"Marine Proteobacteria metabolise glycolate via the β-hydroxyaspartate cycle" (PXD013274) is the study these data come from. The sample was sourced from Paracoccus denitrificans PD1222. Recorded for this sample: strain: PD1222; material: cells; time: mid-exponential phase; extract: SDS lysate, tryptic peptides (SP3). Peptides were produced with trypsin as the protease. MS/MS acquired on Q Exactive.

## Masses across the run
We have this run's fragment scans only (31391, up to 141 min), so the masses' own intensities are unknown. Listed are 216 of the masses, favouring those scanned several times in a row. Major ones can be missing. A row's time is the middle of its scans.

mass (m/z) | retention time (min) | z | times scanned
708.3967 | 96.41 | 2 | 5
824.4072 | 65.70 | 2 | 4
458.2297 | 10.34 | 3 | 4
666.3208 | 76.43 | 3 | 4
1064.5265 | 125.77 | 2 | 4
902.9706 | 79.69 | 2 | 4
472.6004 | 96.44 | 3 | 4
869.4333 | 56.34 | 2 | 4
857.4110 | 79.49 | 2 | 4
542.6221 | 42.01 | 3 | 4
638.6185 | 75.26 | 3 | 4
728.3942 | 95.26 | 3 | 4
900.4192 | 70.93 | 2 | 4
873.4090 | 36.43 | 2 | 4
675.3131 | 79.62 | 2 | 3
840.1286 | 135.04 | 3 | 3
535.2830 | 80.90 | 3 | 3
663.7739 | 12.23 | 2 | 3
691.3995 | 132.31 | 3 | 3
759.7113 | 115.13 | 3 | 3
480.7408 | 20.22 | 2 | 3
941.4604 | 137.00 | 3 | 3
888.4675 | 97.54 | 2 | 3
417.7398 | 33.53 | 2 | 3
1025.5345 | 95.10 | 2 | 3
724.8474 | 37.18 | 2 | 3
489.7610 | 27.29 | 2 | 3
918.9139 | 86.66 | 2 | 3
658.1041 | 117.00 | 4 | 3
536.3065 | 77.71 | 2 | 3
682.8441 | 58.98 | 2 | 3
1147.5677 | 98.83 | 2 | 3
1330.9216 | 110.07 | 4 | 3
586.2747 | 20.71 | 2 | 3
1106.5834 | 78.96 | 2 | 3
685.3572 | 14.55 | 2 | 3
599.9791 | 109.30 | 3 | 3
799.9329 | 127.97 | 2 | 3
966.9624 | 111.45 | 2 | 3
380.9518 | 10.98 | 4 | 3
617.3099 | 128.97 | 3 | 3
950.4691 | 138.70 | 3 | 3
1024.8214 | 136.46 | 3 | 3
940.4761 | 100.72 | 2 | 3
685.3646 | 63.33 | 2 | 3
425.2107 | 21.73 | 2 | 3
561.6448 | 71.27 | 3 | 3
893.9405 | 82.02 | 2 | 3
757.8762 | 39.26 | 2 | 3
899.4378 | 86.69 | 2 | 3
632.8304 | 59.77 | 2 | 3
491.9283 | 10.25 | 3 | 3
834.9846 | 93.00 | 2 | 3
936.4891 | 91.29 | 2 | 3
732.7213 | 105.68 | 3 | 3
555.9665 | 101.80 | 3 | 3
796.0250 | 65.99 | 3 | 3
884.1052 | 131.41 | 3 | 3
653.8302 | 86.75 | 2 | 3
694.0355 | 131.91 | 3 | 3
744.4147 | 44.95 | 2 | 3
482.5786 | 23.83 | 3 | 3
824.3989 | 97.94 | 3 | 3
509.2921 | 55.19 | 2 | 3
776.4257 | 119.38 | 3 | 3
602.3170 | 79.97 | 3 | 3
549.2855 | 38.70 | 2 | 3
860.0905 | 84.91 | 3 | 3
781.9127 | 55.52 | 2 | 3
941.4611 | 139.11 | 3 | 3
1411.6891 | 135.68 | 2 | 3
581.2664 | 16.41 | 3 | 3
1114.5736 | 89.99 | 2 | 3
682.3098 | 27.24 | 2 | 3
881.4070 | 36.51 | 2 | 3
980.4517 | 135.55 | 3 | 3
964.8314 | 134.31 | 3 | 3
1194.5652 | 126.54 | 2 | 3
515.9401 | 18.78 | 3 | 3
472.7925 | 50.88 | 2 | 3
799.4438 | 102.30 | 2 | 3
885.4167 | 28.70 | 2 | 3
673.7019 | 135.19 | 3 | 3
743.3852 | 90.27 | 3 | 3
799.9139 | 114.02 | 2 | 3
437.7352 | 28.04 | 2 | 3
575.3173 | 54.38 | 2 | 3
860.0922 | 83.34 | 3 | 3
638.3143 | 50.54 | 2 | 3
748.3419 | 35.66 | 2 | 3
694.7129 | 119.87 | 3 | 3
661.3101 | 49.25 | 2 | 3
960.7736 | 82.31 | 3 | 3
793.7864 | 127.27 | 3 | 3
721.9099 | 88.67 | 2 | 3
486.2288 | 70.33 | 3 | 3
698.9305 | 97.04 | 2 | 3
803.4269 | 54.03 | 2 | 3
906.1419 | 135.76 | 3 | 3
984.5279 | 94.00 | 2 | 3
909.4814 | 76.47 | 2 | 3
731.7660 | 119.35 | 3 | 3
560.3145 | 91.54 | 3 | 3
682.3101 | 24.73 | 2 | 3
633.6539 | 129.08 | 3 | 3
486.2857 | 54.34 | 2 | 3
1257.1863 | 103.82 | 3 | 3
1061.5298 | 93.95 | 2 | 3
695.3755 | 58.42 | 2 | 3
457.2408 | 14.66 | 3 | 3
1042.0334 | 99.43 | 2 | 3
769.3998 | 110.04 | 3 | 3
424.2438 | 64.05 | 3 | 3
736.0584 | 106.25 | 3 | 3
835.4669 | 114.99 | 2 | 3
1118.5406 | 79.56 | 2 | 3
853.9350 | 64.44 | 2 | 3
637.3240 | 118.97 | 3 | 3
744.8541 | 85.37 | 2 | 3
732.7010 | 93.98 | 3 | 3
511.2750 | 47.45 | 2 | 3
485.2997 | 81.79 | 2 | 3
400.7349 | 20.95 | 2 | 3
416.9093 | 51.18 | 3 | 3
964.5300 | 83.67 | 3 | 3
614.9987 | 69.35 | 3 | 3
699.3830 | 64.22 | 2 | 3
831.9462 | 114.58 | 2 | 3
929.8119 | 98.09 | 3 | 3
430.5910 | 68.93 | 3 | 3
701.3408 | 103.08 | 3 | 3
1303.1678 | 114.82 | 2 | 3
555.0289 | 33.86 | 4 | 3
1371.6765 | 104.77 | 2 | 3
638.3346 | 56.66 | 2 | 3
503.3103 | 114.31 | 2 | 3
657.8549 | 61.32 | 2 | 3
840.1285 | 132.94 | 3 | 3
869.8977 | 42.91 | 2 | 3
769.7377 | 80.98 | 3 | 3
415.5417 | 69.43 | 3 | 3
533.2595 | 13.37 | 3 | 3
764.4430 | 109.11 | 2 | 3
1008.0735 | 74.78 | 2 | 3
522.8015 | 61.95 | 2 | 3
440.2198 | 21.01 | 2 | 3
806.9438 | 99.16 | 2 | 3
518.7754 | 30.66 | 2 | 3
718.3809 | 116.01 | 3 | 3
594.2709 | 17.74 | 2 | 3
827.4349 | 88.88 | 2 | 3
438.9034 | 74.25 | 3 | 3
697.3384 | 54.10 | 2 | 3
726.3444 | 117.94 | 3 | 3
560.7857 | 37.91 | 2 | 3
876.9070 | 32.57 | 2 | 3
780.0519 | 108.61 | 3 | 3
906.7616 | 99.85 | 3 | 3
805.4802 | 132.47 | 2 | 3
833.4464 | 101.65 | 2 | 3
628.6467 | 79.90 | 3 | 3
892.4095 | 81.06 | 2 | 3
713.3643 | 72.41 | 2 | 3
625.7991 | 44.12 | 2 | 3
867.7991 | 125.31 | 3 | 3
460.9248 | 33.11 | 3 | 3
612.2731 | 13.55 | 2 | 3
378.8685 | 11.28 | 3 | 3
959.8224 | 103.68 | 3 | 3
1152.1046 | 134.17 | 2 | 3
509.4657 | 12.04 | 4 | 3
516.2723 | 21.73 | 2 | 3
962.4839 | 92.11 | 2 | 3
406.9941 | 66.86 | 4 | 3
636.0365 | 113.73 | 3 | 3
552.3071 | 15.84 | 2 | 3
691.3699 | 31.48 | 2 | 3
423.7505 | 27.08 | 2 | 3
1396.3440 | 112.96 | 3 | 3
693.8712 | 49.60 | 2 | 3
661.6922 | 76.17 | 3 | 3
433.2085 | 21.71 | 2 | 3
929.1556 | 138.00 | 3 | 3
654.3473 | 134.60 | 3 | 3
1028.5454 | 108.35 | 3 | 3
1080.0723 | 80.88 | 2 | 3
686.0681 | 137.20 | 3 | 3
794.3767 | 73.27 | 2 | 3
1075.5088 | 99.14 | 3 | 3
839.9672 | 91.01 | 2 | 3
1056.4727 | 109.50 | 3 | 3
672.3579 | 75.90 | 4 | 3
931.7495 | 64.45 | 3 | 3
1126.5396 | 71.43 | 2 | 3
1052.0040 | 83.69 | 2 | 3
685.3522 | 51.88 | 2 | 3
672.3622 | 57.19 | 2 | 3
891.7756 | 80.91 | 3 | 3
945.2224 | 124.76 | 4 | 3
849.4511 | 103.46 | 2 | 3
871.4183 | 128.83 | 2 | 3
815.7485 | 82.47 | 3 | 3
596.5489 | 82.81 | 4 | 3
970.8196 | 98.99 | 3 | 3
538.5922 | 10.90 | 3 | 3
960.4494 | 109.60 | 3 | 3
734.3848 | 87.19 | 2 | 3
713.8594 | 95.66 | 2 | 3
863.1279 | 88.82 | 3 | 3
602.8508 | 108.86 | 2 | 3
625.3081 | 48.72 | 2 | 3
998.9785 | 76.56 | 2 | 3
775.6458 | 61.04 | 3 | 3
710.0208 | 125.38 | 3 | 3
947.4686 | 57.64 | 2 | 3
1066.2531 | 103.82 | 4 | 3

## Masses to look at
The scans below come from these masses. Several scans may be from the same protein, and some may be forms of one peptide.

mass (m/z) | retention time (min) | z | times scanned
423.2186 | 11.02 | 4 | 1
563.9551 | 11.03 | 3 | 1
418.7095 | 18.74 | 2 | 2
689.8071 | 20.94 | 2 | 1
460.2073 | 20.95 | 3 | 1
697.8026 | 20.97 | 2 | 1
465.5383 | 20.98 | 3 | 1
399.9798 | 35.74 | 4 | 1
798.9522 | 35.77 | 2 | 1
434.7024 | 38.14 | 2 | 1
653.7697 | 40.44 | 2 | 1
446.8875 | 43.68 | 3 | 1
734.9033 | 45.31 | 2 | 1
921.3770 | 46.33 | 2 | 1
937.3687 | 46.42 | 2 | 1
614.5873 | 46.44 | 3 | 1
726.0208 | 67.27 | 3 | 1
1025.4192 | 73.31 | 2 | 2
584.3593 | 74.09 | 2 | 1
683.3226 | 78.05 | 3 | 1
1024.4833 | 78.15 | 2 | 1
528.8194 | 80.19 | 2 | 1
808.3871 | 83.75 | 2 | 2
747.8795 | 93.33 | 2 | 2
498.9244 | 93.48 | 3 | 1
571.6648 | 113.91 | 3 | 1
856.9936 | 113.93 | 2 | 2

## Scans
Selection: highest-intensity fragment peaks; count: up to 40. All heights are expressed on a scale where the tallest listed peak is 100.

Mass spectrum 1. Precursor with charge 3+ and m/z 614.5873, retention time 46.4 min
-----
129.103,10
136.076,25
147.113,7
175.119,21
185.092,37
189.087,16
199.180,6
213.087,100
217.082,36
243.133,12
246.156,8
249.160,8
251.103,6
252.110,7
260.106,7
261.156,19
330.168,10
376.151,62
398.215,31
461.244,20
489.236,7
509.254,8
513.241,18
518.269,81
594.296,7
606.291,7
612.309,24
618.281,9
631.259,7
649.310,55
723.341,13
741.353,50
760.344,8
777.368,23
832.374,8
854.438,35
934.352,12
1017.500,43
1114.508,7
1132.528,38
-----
Sequence: SEIEGDMGDMQMGSQAR
Match probability: 0.99
Runners-up: nothing close
Protein: Protein RecA (recA, P95469)
Peak assignments:
y1+ +R 175.119
y2+ +A 246.156
y4+ +SQ 461.244
y5+ +G 518.269
y6+ +M 649.310
y7+ +Q 777.368
b2+ +SE 217.082
b3+ +I 330.168
b6+ +EGD 631.259
b9+ +MGD 934.352
y7-NH3+ 760.344
a2+ 189.087

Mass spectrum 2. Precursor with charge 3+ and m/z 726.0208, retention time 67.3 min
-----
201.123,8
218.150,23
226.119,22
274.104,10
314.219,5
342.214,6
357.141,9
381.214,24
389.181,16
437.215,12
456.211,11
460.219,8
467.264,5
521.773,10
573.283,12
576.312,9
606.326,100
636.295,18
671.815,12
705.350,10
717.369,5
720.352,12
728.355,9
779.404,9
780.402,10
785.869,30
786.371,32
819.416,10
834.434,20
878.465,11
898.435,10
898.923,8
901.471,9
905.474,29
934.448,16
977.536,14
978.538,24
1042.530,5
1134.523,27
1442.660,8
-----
Sequence: KGGVC(cam)AFVDAEHALDPQYAK
Match probability: 0.99
Runners-up: nothing close
Protein: Protein RecA (recA, P95469)
Peak assignments:
y2+ +AK 218.150
y3+ +Y 381.214
y5+ +PQ 606.326
y7+ +LD 834.434
y8+ +A 905.474
y9+ +H 1042.530
y9++ 521.773
b4+ 342.214
b6+ +C(cam)A 573.283
b7+ +F 720.352
b8+ +V 819.416
b9+ +D 934.448
b11+ +AE 1134.523
b12++ +H 636.295
b13++ +A 671.815
b14++ +L 728.355
b15++ +D 785.869
b17++ +PQ 898.435
y2-NH3+ 201.123
b3-NH3+ 226.119
a4+ 314.219
internal PQY 389.181
internal HALD 437.215
internal PQYA 460.219
b15++ iso1 786.371

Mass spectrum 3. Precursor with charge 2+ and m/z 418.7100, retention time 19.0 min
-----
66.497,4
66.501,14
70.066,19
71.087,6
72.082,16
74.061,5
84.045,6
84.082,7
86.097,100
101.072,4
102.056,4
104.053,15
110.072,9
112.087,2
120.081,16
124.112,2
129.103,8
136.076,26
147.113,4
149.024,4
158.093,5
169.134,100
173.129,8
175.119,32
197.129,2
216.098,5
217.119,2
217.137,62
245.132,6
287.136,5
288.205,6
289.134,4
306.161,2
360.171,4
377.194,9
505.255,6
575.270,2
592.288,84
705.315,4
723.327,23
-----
Sequence: LMSQAMR
Match probability: 0.99
Runners-up: nothing close
Protein: Protein RecA (recA, P95469)
Peak assignments:
y1+ +R 175.119
y2+ +M 306.161
y3+ +A 377.194
y4+ +Q 505.255
y5+ +S 592.288
y6+ +M 723.327
b2+ +LM 245.132
y1-NH3+ 158.093
y2-NH3+ 289.134
y3-NH3+ 360.171
y6-H2O+ 705.315
a2+ 217.137
internal SQ 216.098
internal SQA 287.136
imm. Q-NH3 84.045
imm. L/I 86.097
imm. Q 101.072
imm. M 104.053
imm. R-NH3 112.087

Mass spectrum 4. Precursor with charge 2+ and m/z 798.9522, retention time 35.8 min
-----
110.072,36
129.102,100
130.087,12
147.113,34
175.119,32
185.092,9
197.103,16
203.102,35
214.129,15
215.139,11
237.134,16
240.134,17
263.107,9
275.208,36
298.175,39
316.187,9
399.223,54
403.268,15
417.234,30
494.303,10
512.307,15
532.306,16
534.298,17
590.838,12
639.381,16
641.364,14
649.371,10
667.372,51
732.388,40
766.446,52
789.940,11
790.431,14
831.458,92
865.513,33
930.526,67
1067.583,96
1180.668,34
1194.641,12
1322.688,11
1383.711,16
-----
Sequence: TTLTLHVVAEEQKK
Match probability: 0.99
Runners-up: nothing close
Protein: Protein RecA (recA, P95469)
Peak assignments:
y1+ +K 147.113
y2+ +K 275.208
y3+ +Q 403.268
y4+ +E 532.306
y6+ +AE 732.388
y7+ +V 831.458
y8+ +V 930.526
y9+ +H 1067.583
y9++ 534.298
y10+ +L 1180.668
y10++ 590.838
y11++ +T 641.364
b2+ +TT 203.102
b3+ +L 316.187
b4+ +T 417.234
b6+ +LH 667.372
b7+ +V 766.446
b8+ +V 865.513
b11+ +AEE 1194.641
b12+ +Q 1322.688
y1-H2O+ 129.102
y1-NH3+ 130.087
b2-H2O+ 185.092
b3-H2O+ 298.175
b4-H2O+ 399.223
b5-H2O+ 512.307
b6-H2O+ 649.371
a6+ 639.381
prec-H2O++ 789.940
prec-NH3++ 790.431
internal TL 215.139
internal HV 237.134
imm. H 110.072

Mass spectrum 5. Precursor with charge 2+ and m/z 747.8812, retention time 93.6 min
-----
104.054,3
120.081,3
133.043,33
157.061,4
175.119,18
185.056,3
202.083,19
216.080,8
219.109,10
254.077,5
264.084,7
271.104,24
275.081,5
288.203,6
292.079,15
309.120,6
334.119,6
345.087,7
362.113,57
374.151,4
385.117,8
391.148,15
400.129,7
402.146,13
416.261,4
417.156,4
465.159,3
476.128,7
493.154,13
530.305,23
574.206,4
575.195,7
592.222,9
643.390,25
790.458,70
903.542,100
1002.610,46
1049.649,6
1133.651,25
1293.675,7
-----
Sequence: SNC(cam)MVIFINQIR
Match probability: 0.99
Runners-up: nothing close
Protein: Protein RecA (recA, P95469)
Peak assignments:
y1+ +R 175.119
y2+ +I 288.203
y3+ +Q 416.261
y4+ +N 530.305
y5+ +I 643.390
y6+ +F 790.458
y7+ +I 903.542
y8+ +V 1002.610
y9+ +M 1133.651
y10+ +C(cam) 1293.675
b2+ +SN 202.083
b3+ +C(cam) 362.113
b4+ +M 493.154
b5+ +V 592.222
b2-NH3+ 185.056
b3-NH3+ 345.087
b4-NH3+ 476.128
b5-H2O+ 574.206
b5-NH3+ 575.195
a3+ 334.119
a4+ 465.159
internal C(cam)M-CO 264.084
internal NC(cam) 275.081
internal C(cam)M 292.079
internal C(cam)MV 391.148
imm. M 104.054
imm. F 120.081
imm. C(cam) 133.043

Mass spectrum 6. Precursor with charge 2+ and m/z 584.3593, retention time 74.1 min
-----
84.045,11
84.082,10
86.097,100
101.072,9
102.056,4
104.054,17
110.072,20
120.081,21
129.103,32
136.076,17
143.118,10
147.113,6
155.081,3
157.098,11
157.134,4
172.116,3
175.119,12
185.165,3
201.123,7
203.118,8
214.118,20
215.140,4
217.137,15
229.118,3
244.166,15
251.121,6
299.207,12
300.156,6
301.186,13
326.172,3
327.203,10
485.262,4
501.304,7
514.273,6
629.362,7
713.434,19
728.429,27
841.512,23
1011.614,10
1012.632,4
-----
Sequence: GVGLIVQSLGPK
Match probability: 0.99
Runners-up: nothing close
Protein: Lipolytic enzyme, G-D-S-L family (Pden_0520, A1AZD8)
Peak assignments:
y1+ +K 147.113
y2+ +P 244.166
y3+ +G 301.186
y5+ +SL 501.304
y6+ +Q 629.362
y7+ +V 728.429
y8+ +I 841.512
y10+ +GL 1011.614
b2+ +GV 157.098
b3+ +G 214.118
b4+ +L 327.203
a2+ 129.103
a4+ 299.207
internal GP 155.081
internal SL 201.123
imm. Q-NH3 84.045
imm. K-NH3 84.082
imm. L/I 86.097
imm. Q 101.072

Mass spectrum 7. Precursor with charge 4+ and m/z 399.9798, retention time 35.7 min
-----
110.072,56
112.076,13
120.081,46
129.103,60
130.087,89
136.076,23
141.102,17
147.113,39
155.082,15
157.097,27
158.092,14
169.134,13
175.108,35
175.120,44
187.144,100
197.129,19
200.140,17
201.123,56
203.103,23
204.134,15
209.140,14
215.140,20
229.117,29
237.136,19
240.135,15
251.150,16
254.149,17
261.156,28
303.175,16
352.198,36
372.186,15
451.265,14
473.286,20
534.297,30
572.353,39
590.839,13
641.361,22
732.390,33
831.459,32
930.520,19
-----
The same neutral mass as scan 4, in a different charge state and at about the same time. The peaks in common include that scan's b2+, y1+, y6+, y7+, y8+, y9++, y10++ and y11++.
Sequence: TTLTLHVVAEEQKK
Match probability: 0.99
Runners-up: nothing close
Protein: Protein RecA (recA, P95469)
Peak assignments:
y1+ +K 147.113
y6+ 732.390
y7+ +V 831.459
y8+ +V 930.520
y9++ +H 534.297
y10++ +L 590.839
y11++ +T 641.361
b2+ +TT 203.103
y1-H2O+ 129.103
y1-NH3+ 130.087
a2+ 175.108
internal TLH 352.198
internal TLHV 451.265
imm. H 110.072

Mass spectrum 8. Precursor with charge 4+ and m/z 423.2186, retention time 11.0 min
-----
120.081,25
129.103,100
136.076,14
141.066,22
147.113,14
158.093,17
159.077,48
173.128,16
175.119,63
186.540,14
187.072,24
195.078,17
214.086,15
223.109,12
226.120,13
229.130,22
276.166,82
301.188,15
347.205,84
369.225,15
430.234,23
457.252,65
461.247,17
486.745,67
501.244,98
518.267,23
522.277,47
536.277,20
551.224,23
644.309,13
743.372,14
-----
Sequence: AGSIKDRDEVTGNATR
Match probability: 0.90
Runners-up: nothing close
Protein: Protein RecA (recA, P95469)
Peak assignments:
y1+ +R 175.119
y2+ +T 276.166
y3+ +A 347.205
y4+ +N 461.247
y5+ +G 518.267
b9++ 486.745
b10++ +V 536.277
y1-NH3+ 158.093
y5-NH3+ 501.244
internal TG-H2O 141.066
internal TG 159.077

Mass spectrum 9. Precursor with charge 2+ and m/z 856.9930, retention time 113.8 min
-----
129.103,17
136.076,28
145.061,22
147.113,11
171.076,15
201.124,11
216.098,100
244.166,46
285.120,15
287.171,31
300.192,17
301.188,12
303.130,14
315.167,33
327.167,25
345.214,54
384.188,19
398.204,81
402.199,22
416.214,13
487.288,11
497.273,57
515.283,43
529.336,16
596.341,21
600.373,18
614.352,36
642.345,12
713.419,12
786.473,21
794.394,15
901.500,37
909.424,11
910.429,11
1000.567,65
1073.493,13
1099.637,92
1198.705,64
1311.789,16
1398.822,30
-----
Sequence: SGAVSLVVVDSVAALTPK
Match probability: 0.99
Runners-up: nothing close
Protein: Protein RecA (recA, P95469)
Peak assignments:
y1+ +K 147.113
y2+ +P 244.166
y3+ +T 345.214
y5+ +AL 529.336
y6+ +A 600.373
y8+ +SV 786.473
y9+ +D 901.500
y10+ +V 1000.567
y11+ +V 1099.637
y12+ +V 1198.705
y13+ +L 1311.789
y14+ +S 1398.822
b2+ +SG 145.061
b3+ +A 216.098
b4+ +V 315.167
b5+ +S 402.199
b6+ +L 515.283
b7+ +V 614.352
b8+ +V 713.419
y1-H2O+ 129.103
b5-H2O+ 384.188
b6-H2O+ 497.273
b7-H2O+ 596.341
a4+ 287.171
a6+ 487.288
internal SL 201.124
internal VSL 300.192

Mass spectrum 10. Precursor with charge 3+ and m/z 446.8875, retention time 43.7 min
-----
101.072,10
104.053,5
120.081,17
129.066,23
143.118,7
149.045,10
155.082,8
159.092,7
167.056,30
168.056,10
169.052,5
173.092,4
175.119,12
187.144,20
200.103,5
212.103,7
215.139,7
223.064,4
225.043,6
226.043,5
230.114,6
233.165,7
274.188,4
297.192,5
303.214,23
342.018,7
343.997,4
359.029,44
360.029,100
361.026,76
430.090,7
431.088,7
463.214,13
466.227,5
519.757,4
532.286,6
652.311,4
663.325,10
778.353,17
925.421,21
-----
Sequence: AGATLFDMNDKR
Match probability: 0.99
Runners-up: nothing close
Protein: Protein RecA (recA, P95469)
Peak assignments:
y1+ +R 175.119
y2+ +K 303.214
y4+ +ND 532.286
y5+ +M 663.325
y6+ +D 778.353
y7+ +F 925.421
y7++ 463.214
y8++ +L 519.757
b2+ +AG 129.066
b3+ +A 200.103
a2+ 101.072
internal GAT-H2O 212.103
internal GAT 230.114
imm. M 104.053
imm. F 120.081

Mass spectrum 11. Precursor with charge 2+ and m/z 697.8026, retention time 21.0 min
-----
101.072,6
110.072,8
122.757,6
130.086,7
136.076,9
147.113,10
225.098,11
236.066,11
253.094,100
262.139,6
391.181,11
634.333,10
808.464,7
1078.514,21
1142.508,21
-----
Sequence: DHPDM(ox)AHAIEDK
Match probability: 0.90
Runners-up: nothing close
Protein: Protein RecA (recA, P95469)
Peak assignments:
y1+ +K 147.113
y2+ +D 262.139
y3+ +E 391.181
y10+ 1142.508
b2+ +DH 253.094
y1-NH3+ 130.086
y10-CH4SO+ 1078.514
a2+ 225.098
imm. H 110.072

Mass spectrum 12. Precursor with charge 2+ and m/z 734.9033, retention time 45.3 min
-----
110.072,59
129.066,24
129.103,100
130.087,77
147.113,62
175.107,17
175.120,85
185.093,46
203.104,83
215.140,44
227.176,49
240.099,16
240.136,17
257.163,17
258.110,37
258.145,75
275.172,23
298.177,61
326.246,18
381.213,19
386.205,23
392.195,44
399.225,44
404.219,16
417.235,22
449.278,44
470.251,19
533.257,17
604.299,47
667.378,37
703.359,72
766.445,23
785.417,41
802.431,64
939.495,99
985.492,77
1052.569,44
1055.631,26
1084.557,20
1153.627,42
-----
Relative to scan 4, the neutral mass is about 128.10 Da lighter. Shared peaks include that scan's b2+, b4+, b6+, b7+ and y1+. Moved by the same mass: that scan's y3+ to 275.172 (y2+ here), y4+ to 404.219 (y3+ here), y6+ to 604.299 (y5+ here), y7+ to 703.359 (y6+ here), y8+ to 802.431 (y7+ here).
Sequence: TTLTLHVVAEEQK
Match probability: 0.99
Runners-up: nothing close
Protein: Protein RecA (recA, P95469)
Peak assignments:
y1+ +K 147.113
y2+ +Q 275.172
y3+ +E 404.219
y4+ +E 533.257
y5+ +A 604.299
y6+ +V 703.359
y7+ +V 802.431
y8+ +H 939.495
y8++ 470.251
y9+ +L 1052.569
y10+ +T 1153.627
b2+ +TT 203.104
b4+ +LT 417.235
b6+ +LH 667.378
b7+ +V 766.445
y1-H2O+ 129.103
y1-NH3+ 130.087
y2-H2O+ 257.163
y2-NH3+ 258.145
y3-H2O+ 386.205
y7-NH3+ 785.417
b2-H2O+ 185.093
b3-H2O+ 298.177
b4-H2O+ 399.225
a2+ 175.107
internal TL 215.140
internal EQ-H2O 240.099
internal EQ 258.110
imm. H 110.072

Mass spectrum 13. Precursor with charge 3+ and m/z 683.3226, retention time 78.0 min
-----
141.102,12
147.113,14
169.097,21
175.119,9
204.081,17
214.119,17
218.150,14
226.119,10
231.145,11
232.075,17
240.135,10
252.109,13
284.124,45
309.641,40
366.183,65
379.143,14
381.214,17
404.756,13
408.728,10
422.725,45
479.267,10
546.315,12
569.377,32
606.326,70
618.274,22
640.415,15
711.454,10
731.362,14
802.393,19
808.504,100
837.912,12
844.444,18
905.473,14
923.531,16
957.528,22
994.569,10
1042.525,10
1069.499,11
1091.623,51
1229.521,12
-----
Compared with scan 2, the neutral mass is about 128.09 Da lighter. Shared peaks include that scan's y2+, y3+, y5+, y8+ and y9+. Moved by the same mass: scan 2's b4+ to 214.119 (b3+ here).
Sequence: GGVC(cam)AFVDAEHALDPQYAK
Match probability: 0.99
Runners-up: nothing close
Protein: Protein RecA (recA, P95469)
Peak assignments:
y1+ +K 147.113
y2+ +A 218.150
y3+ +Y 381.214
y5+ +PQ 606.326
y8+ +ALD 905.473
y9+ +H 1042.525
y14++ 802.393
y15++ +A 837.912
b3+ +GGV 214.119
internal C(cam)AF 379.143
Apparently also in the isolation window: NHGATHLLLPADPAAPALLR, charge 3, m/z 683.38; its peaks: y1+ 175.119, b2+ 252.109, y5+ 569.377, b6+ 618.274, y6+ 640.415, y7+ 711.454, b7+ 731.362, y8+ 808.504, b8+ 844.444, y9+ 923.531, b9+ 957.528, y10+ 994.569, y11+ 1091.623

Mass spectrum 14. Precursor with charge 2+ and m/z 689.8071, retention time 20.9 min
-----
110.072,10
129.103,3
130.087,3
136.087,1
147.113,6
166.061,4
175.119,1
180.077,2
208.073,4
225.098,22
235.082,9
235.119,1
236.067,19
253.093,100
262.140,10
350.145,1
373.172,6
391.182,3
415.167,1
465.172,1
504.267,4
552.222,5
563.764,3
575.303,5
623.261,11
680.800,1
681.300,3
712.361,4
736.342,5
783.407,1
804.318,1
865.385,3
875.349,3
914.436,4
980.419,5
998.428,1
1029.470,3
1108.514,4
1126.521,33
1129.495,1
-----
Against scan 11, this peptide measures about 15.99 Da lighter. Recurring here: that scan's b2+, y1+, y2+ and y3+. Moved by the same mass: that scan's y10+ to 1126.521.
Sequence: DHPDMAHAIEDK
Match probability: 0.99
Runners-up: nothing close
Protein: Protein RecA (recA, P95469)
Peak assignments:
y1+ +K 147.113
y2+ +D 262.140
y3+ +E 391.182
y4+ +I 504.267
y5+ +A 575.303
y6+ +H 712.361
y7+ +A 783.407
y8+ +M 914.436
y9+ +D 1029.470
y10+ +P 1126.521
y10++ 563.764
b2+ +DH 253.093
b3+ +P 350.145
b4+ +D 465.172
b7+ +MAH 804.318
b8+ +A 875.349
y1-H2O+ 129.103
y1-NH3+ 130.087
y3-H2O+ 373.172
y10-H2O+ 1108.514
b2-H2O+ 235.082
a2+ 225.098
prec-H2O++ 680.800
prec-NH3++ 681.300
internal HP 235.119
internal PDMA 415.167
internal PDMAH 552.222
internal PDMAHA 623.261
imm. H 110.072

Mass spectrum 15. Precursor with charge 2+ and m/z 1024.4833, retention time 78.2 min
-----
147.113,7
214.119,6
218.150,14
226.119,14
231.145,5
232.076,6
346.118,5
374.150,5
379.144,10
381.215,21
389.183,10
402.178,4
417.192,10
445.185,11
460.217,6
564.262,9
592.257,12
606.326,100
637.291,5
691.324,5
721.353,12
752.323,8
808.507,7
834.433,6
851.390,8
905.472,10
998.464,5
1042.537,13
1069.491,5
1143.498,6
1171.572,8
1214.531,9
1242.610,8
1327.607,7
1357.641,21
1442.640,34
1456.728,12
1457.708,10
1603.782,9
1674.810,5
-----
The same neutral mass as scan 13, in a different charge state and at about the same time. Recurring here: scan 13's b3+, y1+, y2+, y3+, y5+, y8+ and y9+.
Sequence: GGVC(cam)AFVDAEHALDPQYAK
Match probability: 0.99
Runners-up: nothing close
Protein: Protein RecA (recA, P95469)
Peak assignments:
y1+ +K 147.113
y2+ +A 218.150
y3+ +Y 381.215
y5+ +PQ 606.326
y6+ +D 721.353
y7+ +L 834.433
y8+ +A 905.472
y9+ +H 1042.537
y10+ +E 1171.572
y11+ +A 1242.610
y12+ +D 1357.641
y13+ +V 1456.728
y14+ +F 1603.782
y15+ +A 1674.810
b3+ +GGV 214.119
b4+ +C(cam) 374.150
b5+ +A 445.185
b6+ +F 592.257
b7+ +V 691.324
b11+ 1143.498
b12+ +A 1214.531
b13+ +L 1327.607
b14+ +D 1442.640
a5+ 417.192
a6+ 564.262
internal PQ 226.119
internal C(cam)A 232.076
internal C(cam)AF 379.144
internal PQY 389.183
internal PQYA 460.217

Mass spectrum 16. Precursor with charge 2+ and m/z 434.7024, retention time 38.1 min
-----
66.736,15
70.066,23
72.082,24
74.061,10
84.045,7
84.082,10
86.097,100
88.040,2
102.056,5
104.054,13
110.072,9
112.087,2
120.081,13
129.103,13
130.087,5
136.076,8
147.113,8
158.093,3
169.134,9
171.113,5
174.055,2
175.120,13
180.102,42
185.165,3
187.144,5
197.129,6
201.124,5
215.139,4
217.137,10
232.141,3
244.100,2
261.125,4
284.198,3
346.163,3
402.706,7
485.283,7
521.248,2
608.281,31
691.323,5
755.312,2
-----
Sequence: LM(ox)SQAM(ox)R
Match probability: 0.90
Runners-up: nothing close
Protein: Protein RecA (recA, P95469)
Peak assignments:
y1+ +R 175.120
y4+ +QAM(ox) 521.248
y5+ +S 608.281
y6+ +M(ox) 755.312
b2+ +LM(ox) 261.125
y1-NH3+ 158.093
b2-CH4SO+ 197.129
prec-CH4SO++ 402.706
imm. Q-NH3 84.045
imm. L/I 86.097
imm. M 104.054
imm. R-NH3 112.087

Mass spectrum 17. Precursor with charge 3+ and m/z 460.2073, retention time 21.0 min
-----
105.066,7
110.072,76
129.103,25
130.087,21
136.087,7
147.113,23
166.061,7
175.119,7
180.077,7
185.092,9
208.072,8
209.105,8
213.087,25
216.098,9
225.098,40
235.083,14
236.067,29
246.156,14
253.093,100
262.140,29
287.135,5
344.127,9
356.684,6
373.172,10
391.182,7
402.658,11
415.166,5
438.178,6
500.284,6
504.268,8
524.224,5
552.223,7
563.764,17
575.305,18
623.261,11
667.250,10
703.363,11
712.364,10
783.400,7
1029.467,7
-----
The same neutral mass as scan 14, in a different charge state and at about the same time. Recurring here: that scan's y2+, y3+, y4+, y5+, y6+, y7+, y9+ and y10++.
Sequence: DHPDMAHAIEDK
Match probability: 0.99
Runners-up: nothing close
Protein: Protein RecA (recA, P95469)
Peak assignments:
y1+ +K 147.113
y2+ +D 262.140
y3+ +E 391.182
y4+ +I 504.268
y5+ +A 575.305
y6+ +H 712.364
y6++ 356.684
y7+ +A 783.400
y9+ +DM 1029.467
y10++ +P 563.764
b2+ +DH 253.093
b6+ 667.250
b7++ +H 402.658
b8++ +A 438.178
y1-H2O+ 129.103
y1-NH3+ 130.087
y3-H2O+ 373.172
b2-H2O+ 235.083
a2+ 225.098
internal PD-CO 185.092
internal AH 209.105
internal PD 213.087
internal PDM 344.127
internal PDMA 415.166
internal PDMAH 552.223
internal PDMAHA 623.261
imm. H 110.072

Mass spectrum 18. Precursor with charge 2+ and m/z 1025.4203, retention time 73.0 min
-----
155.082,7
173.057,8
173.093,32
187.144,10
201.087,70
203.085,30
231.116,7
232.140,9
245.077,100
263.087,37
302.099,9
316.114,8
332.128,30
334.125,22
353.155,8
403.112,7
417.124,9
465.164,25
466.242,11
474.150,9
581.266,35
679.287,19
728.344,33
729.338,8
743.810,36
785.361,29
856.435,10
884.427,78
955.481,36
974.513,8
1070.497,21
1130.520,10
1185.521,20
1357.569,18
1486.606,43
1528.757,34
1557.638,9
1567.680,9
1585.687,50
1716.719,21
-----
Sequence: ASHGLDFGVADDGDEVMAED
Match probability: 0.99
Runners-up: nothing close
Protein: Protein RecA (recA, P95469)
Peak assignments:
y2+ +ED 263.087
y3+ +A 334.125
y4+ +M 465.164
b4+ 353.155
b5+ +L 466.242
b6+ +D 581.266
b7+ +F 728.344
b8+ +G 785.361
b9+ +V 884.427
b10+ +A 955.481
b11+ +D 1070.497
b12+ +D 1185.521
b14+ +GD 1357.569
b14++ 679.287
b15+ +E 1486.606
b15++ 743.810
b16+ +V 1585.687
b17+ +M 1716.719
y2-H2O+ 245.077
y3-H2O+ 316.114
b16-H2O+ 1567.680
a9+ 856.435
internal DG 173.057
internal AE-CO 173.093
internal AE 201.087
internal MA 203.085
internal VM 231.116
internal ADD 302.099
internal MAE 332.128
internal DDGD 403.112
internal DGDE 417.124

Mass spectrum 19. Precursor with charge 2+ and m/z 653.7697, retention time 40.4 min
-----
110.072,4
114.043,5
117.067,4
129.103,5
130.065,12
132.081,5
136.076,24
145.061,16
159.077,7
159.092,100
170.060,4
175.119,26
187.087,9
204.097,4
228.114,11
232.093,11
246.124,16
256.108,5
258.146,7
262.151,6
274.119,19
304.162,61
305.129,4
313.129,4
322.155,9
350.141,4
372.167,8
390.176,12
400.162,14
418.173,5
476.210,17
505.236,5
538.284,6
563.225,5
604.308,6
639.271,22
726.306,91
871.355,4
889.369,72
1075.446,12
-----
Sequence: SGSWYSYGDER
Match probability: 0.99
Runners-up: nothing close
Protein: Protein RecA (recA, P95469)
Peak assignments:
y1+ +R 175.119
y2+ +E 304.162
y4+ +GD 476.210
y5+ +Y 639.271
y6+ +S 726.306
y7+ +Y 889.369
y8+ +W 1075.446
b2+ +SG 145.061
b3+ +S 232.093
b4+ +W 418.173
y7-H2O+ 871.355
b4-H2O+ 400.162
b5-H2O+ 563.225
a2+ 117.067
a3+ 204.097
a4+ 390.176
internal SW-CO 246.124
internal SW-H2O 256.108
internal SW 274.119
imm. Y 136.076
imm. W 159.092

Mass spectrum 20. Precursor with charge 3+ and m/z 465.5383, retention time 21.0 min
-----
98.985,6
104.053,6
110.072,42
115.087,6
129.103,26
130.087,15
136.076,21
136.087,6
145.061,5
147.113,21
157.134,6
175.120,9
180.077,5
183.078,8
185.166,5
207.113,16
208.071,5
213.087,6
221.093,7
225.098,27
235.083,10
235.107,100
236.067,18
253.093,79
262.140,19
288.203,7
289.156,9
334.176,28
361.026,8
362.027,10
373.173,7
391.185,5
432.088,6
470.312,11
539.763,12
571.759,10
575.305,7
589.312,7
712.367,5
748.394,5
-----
Same neutral mass as scan 11, in a different charge state and at about the same time. Shared peaks include scan 11's b2+, y1+, y2+ and y3+.
Sequence: DHPDM(ox)AHAIEDK
Match probability: 0.99
Runners-up: nothing close
Protein: Protein RecA (recA, P95469)
Peak assignments:
y1+ +K 147.113
y2+ +D 262.140
y3+ +E 391.185
y5+ +AI 575.305
y6+ +H 712.367
y10++ 571.759
b2+ +DH 253.093
y1-H2O+ 129.103
y1-NH3+ 130.087
y3-H2O+ 373.173
y10-CH4SO++ 539.763
b2-H2O+ 235.083
a2+ 225.098
internal PD 213.087
imm. M 104.053
imm. H 110.072

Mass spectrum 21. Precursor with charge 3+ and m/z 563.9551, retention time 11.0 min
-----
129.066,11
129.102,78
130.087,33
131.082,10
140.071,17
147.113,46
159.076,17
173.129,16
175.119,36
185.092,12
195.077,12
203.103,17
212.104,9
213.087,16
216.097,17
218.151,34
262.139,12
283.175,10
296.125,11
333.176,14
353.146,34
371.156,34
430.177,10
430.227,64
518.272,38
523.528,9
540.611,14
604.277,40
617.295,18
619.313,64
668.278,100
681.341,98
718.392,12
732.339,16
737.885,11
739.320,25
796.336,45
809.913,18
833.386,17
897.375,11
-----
Sequence: AGSIKDRDEVTGNATR
Match probability: 0.99
Runners-up: nothing close
Protein: Protein RecA (recA, P95469)
Peak assignments:
y1+ +R 175.119
y5+ 518.272
y6+ +T 619.313
y7+ +V 718.392
y11++ 617.295
y12++ +K 681.341
y13++ +I 737.885
y15++ +GS 809.913
b2+ +AG 129.066
b3+ +S 216.097
Apparently also in the isolation window: ETTGAGM(ox)MDAK, charge 2, m/z 564.24; its peaks: y1+ 147.113, y2+ 218.151, y3+ 333.176, y6+ 668.278, y8+ 796.336, y9+ 897.375

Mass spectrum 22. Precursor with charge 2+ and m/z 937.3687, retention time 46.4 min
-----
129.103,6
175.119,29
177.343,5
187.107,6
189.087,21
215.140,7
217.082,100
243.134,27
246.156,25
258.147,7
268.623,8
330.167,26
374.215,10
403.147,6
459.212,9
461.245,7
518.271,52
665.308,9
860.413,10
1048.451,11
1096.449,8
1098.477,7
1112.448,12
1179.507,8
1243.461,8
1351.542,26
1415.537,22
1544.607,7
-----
Sequence: SEIEGDM(ox)GDMQM(ox)GSQAR
Match probability: 0.40
Runners-up: SEIEGDMGDM(ox)QM(ox)GSQAR, probability 0.40; SEIEGDM(ox)GDM(ox)QMGSQAR, probability 0.20
Protein: Protein RecA (recA, P95469)
Peak assignments (first sequence):
y1+ +R 175.119
y2+ +A 246.156
y3+ +Q 374.215
y4+ +S 461.245
y5+ +G 518.271
y6+ +M(ox) 665.308
y10+ 1096.449
y13+ +GDM(ox) 1415.537
b2+ +SE 217.082
b3+ +I 330.167
b4+ +E 459.212
y13-CH4SO+ 1351.542
a2+ 189.087
internal EI-CO 215.140
internal EI 243.134

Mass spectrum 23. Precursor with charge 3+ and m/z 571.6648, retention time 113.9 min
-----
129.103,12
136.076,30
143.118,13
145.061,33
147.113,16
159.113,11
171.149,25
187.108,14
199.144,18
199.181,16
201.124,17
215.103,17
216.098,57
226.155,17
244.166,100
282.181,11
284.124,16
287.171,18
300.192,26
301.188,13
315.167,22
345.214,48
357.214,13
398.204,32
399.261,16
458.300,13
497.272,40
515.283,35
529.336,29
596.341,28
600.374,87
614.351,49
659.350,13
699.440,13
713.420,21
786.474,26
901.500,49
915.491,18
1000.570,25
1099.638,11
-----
The same neutral mass as scan 9, at another charge and at about the same time. Recurring here: scan 9's y2+, y3+, y5+, y6+, y8+, y9+, y10+ and y11+.
Sequence: SGAVSLVVVDSVAALTPK
Match probability: 0.99
Runners-up: nothing close
Protein: Protein RecA (recA, P95469)
Peak assignments:
y1+ +K 147.113
y2+ +P 244.166
y3+ +T 345.214
y4+ +L 458.300
y5+ +A 529.336
y6+ +A 600.374
y7+ +V 699.440
y8+ +S 786.474
y9+ +D 901.500
y10+ +V 1000.570
y11+ +V 1099.638
b2+ +SG 145.061
b3+ +A 216.098
b4+ +V 315.167
b6+ +SL 515.283
b7+ +V 614.351
b8+ +V 713.420
y1-H2O+ 129.103
y2-H2O+ 226.155
b6-H2O+ 497.272
b7-H2O+ 596.341
a4+ 287.171
internal VS-CO 159.113
internal VV-CO 171.149
internal VS 187.108
internal VV 199.144
internal SL 201.124
internal VD 215.103
internal VSL-H2O 282.181
internal VSL 300.192
internal AALT 357.214
internal VSLV 399.261

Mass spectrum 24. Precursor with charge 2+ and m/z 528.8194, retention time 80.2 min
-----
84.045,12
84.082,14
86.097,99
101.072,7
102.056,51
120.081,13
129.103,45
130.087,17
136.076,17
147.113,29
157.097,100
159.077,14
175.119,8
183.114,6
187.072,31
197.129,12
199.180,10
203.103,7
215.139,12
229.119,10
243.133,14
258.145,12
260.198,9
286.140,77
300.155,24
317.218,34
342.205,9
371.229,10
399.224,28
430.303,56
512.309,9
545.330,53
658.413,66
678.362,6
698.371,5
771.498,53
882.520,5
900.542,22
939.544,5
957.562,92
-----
Sequence: VGELIDLGIK
Match probability: 0.99
Runners-up: nothing close
Protein: Protein RecA (recA, P95469)
Peak assignments:
y1+ +K 147.113
y2+ +I 260.198
y3+ +G 317.218
y4+ +L 430.303
y5+ +D 545.330
y6+ +I 658.413
y7+ +L 771.498
y8+ +E 900.542
y9+ +G 957.562
b2+ +VG 157.097
b3+ +E 286.140
b4+ +L 399.224
b5+ +I 512.309
y1-NH3+ 130.087
y9-H2O+ 939.544
a2+ 129.103
a3+ 258.145
a4+ 371.229
internal GE-CO 159.077
internal GE 187.072
internal EL-CO 215.139
internal ID 229.119
internal EL 243.133
internal GEL 300.155
internal LID 342.205
imm. E-H2O 84.045
imm. K-NH3 84.082
imm. L/I 86.097
imm. E 102.056

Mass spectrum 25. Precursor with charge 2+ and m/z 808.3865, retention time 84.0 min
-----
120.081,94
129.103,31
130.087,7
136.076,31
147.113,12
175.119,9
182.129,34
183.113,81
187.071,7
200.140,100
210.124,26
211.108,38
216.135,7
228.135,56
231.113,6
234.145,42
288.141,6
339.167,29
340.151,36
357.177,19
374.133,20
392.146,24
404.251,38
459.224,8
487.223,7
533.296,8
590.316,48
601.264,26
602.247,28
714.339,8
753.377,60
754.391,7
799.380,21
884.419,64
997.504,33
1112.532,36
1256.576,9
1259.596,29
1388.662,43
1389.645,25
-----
Sequence: QVEFDIMYGEGISK
Match probability: 0.99
Runners-up: nothing close
Protein: Protein RecA (recA, P95469)
Peak assignments:
y1+ +K 147.113
y2+ +S 234.145
y4+ +GI 404.251
y5+ +E 533.296
y6+ +G 590.316
y7+ +Y 753.377
y8+ +M 884.419
y9+ +I 997.504
y10+ +D 1112.532
y11+ +F 1259.596
b2+ +QV 228.135
b3+ +E 357.177
y1-H2O+ 129.103
y1-NH3+ 130.087
y2-H2O+ 216.135
b2-H2O+ 210.124
b2-NH3+ 211.108
b3-H2O+ 339.167
b3-NH3+ 340.151
b4-NH3+ 487.223
b5-H2O+ 601.264
b5-NH3+ 602.247
a2+ 200.140
prec-H2O++ 799.380
internal GE 187.071
internal EFD-H2O 374.133
internal EFD 392.146
imm. F 120.081
imm. Y 136.076

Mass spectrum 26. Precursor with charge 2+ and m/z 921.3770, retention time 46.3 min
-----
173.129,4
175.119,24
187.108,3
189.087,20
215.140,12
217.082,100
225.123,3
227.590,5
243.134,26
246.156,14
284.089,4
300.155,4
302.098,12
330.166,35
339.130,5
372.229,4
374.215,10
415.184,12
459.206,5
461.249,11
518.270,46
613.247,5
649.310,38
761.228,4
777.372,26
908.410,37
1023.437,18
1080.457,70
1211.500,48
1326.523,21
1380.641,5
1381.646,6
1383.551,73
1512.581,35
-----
Same neutral mass as scan 1, at another charge and at about the same time. Shared peaks include that scan's b2+, b3+, y1+, y2+, y4+, y5+, y6+ and y7+.
Sequence: SEIEGDMGDMQMGSQAR
Match probability: 0.99
Runners-up: nothing close
Protein: Protein RecA (recA, P95469)
Peak assignments:
y1+ +R 175.119
y2+ +A 246.156
y3+ +Q 374.215
y4+ +S 461.249
y5+ +G 518.270
y6+ +M 649.310
y7+ +Q 777.372
y8+ +M 908.410
y9+ +D 1023.437
y10+ +G 1080.457
y11+ +M 1211.500
y12+ +D 1326.523
y13+ +G 1383.551
y14+ +E 1512.581
b2+ +SE 217.082
b3+ +I 330.166
b4+ +E 459.206
b6-H2O+ 613.247
a2+ 189.087
internal EI-CO 215.140
internal EI-H2O 225.123
internal EI 243.134
internal EGD-H2O 284.089
internal IEG 300.155
internal EGD 302.098
internal IEGD 415.184

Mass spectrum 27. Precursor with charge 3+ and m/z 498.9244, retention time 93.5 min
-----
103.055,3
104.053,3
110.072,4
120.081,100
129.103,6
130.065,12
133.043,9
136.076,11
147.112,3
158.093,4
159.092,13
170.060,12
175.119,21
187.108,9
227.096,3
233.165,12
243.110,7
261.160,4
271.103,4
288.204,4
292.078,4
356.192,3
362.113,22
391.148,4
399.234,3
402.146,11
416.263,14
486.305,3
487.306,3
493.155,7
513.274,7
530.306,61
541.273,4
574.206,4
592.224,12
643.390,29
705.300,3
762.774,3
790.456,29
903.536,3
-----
The same neutral mass as scan 5, at another charge and at about the same time. Shared peaks include that scan's b5+, y1+, y2+, y3+, y4+, y5+, y6+ and y7+.
Sequence: SNC(cam)MVIFINQIR
Match probability: 0.99
Runners-up: nothing close
Protein: Protein RecA (recA, P95469)
Peak assignments:
y1+ +R 175.119
y2+ +I 288.204
y3+ +Q 416.263
y4+ +N 530.306
y5+ +I 643.390
y6+ +F 790.456
y7+ +I 903.536
b3+ +SNC(cam) 362.113
b4+ +M 493.155
b5+ +V 592.224
y1-NH3+ 158.093
y3-NH3+ 399.234
y4-NH3+ 513.274
b5-H2O+ 574.206
internal IF-CO 233.165
internal NQ 243.110
internal IF 261.160
internal C(cam)M 292.078
internal INQ 356.192
internal C(cam)MV 391.148
imm. M 104.053
imm. F 120.081
imm. C(cam) 133.043

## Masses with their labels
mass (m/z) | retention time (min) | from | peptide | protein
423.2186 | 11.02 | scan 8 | AGSIKDRDEVTGNATR | recA
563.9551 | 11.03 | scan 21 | AGSIKDRDEVTGNATR | recA
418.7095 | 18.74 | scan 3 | LMSQAMR | recA
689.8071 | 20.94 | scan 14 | DHPDMAHAIEDK | recA
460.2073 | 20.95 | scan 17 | DHPDMAHAIEDK | recA
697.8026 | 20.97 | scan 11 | DHPDM(ox)AHAIEDK | recA
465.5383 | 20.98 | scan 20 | DHPDM(ox)AHAIEDK | recA
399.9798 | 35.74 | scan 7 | TTLTLHVVAEEQKK | recA
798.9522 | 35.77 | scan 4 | TTLTLHVVAEEQKK | recA
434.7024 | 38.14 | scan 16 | LM(ox)SQAM(ox)R | recA
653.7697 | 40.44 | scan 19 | SGSWYSYGDER | recA
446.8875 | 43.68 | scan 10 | AGATLFDMNDKR | recA
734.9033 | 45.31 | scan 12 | TTLTLHVVAEEQK | recA
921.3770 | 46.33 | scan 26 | SEIEGDMGDMQMGSQAR | recA
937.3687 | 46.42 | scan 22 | SEIEGDM(ox)GDMQM(ox)GSQAR (site uncertain) | recA
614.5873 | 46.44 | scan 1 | SEIEGDMGDMQMGSQAR | recA
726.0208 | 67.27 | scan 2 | KGGVC(cam)AFVDAEHALDPQYAK | recA
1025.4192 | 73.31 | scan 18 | ASHGLDFGVADDGDEVMAED | recA
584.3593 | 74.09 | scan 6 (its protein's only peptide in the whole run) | GVGLIVQSLGPK | Lipolytic enzyme, G-D-S-L family (A1AZD8) (rests on one peptide)
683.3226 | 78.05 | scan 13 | GGVC(cam)AFVDAEHALDPQYAK | recA
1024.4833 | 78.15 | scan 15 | GGVC(cam)AFVDAEHALDPQYAK | recA
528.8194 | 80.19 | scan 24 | VGELIDLGIK | recA
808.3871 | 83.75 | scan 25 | QVEFDIMYGEGISK | recA
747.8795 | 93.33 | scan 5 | SNC(cam)MVIFINQIR | recA
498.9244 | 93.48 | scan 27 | SNC(cam)MVIFINQIR | recA
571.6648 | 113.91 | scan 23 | SGAVSLVVVDSVAALTPK | recA
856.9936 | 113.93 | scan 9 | SGAVSLVVVDSVAALTPK | recA

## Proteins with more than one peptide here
- Scans 1, 2, 3, 4, 5, 7, 8, 9, 10, 11, 12, 13, 14, 15, 16, 17, 18, 19, 20, 21, 22, 23, 24, 25, 26 and 27: 15 peptides of Protein RecA (recA, P95469). These scans cover residues 2-13, 85-117, 147-188, 197-208, 240-255, 269-292, 299-309, 323-334 and 337-356 of its 356 residues.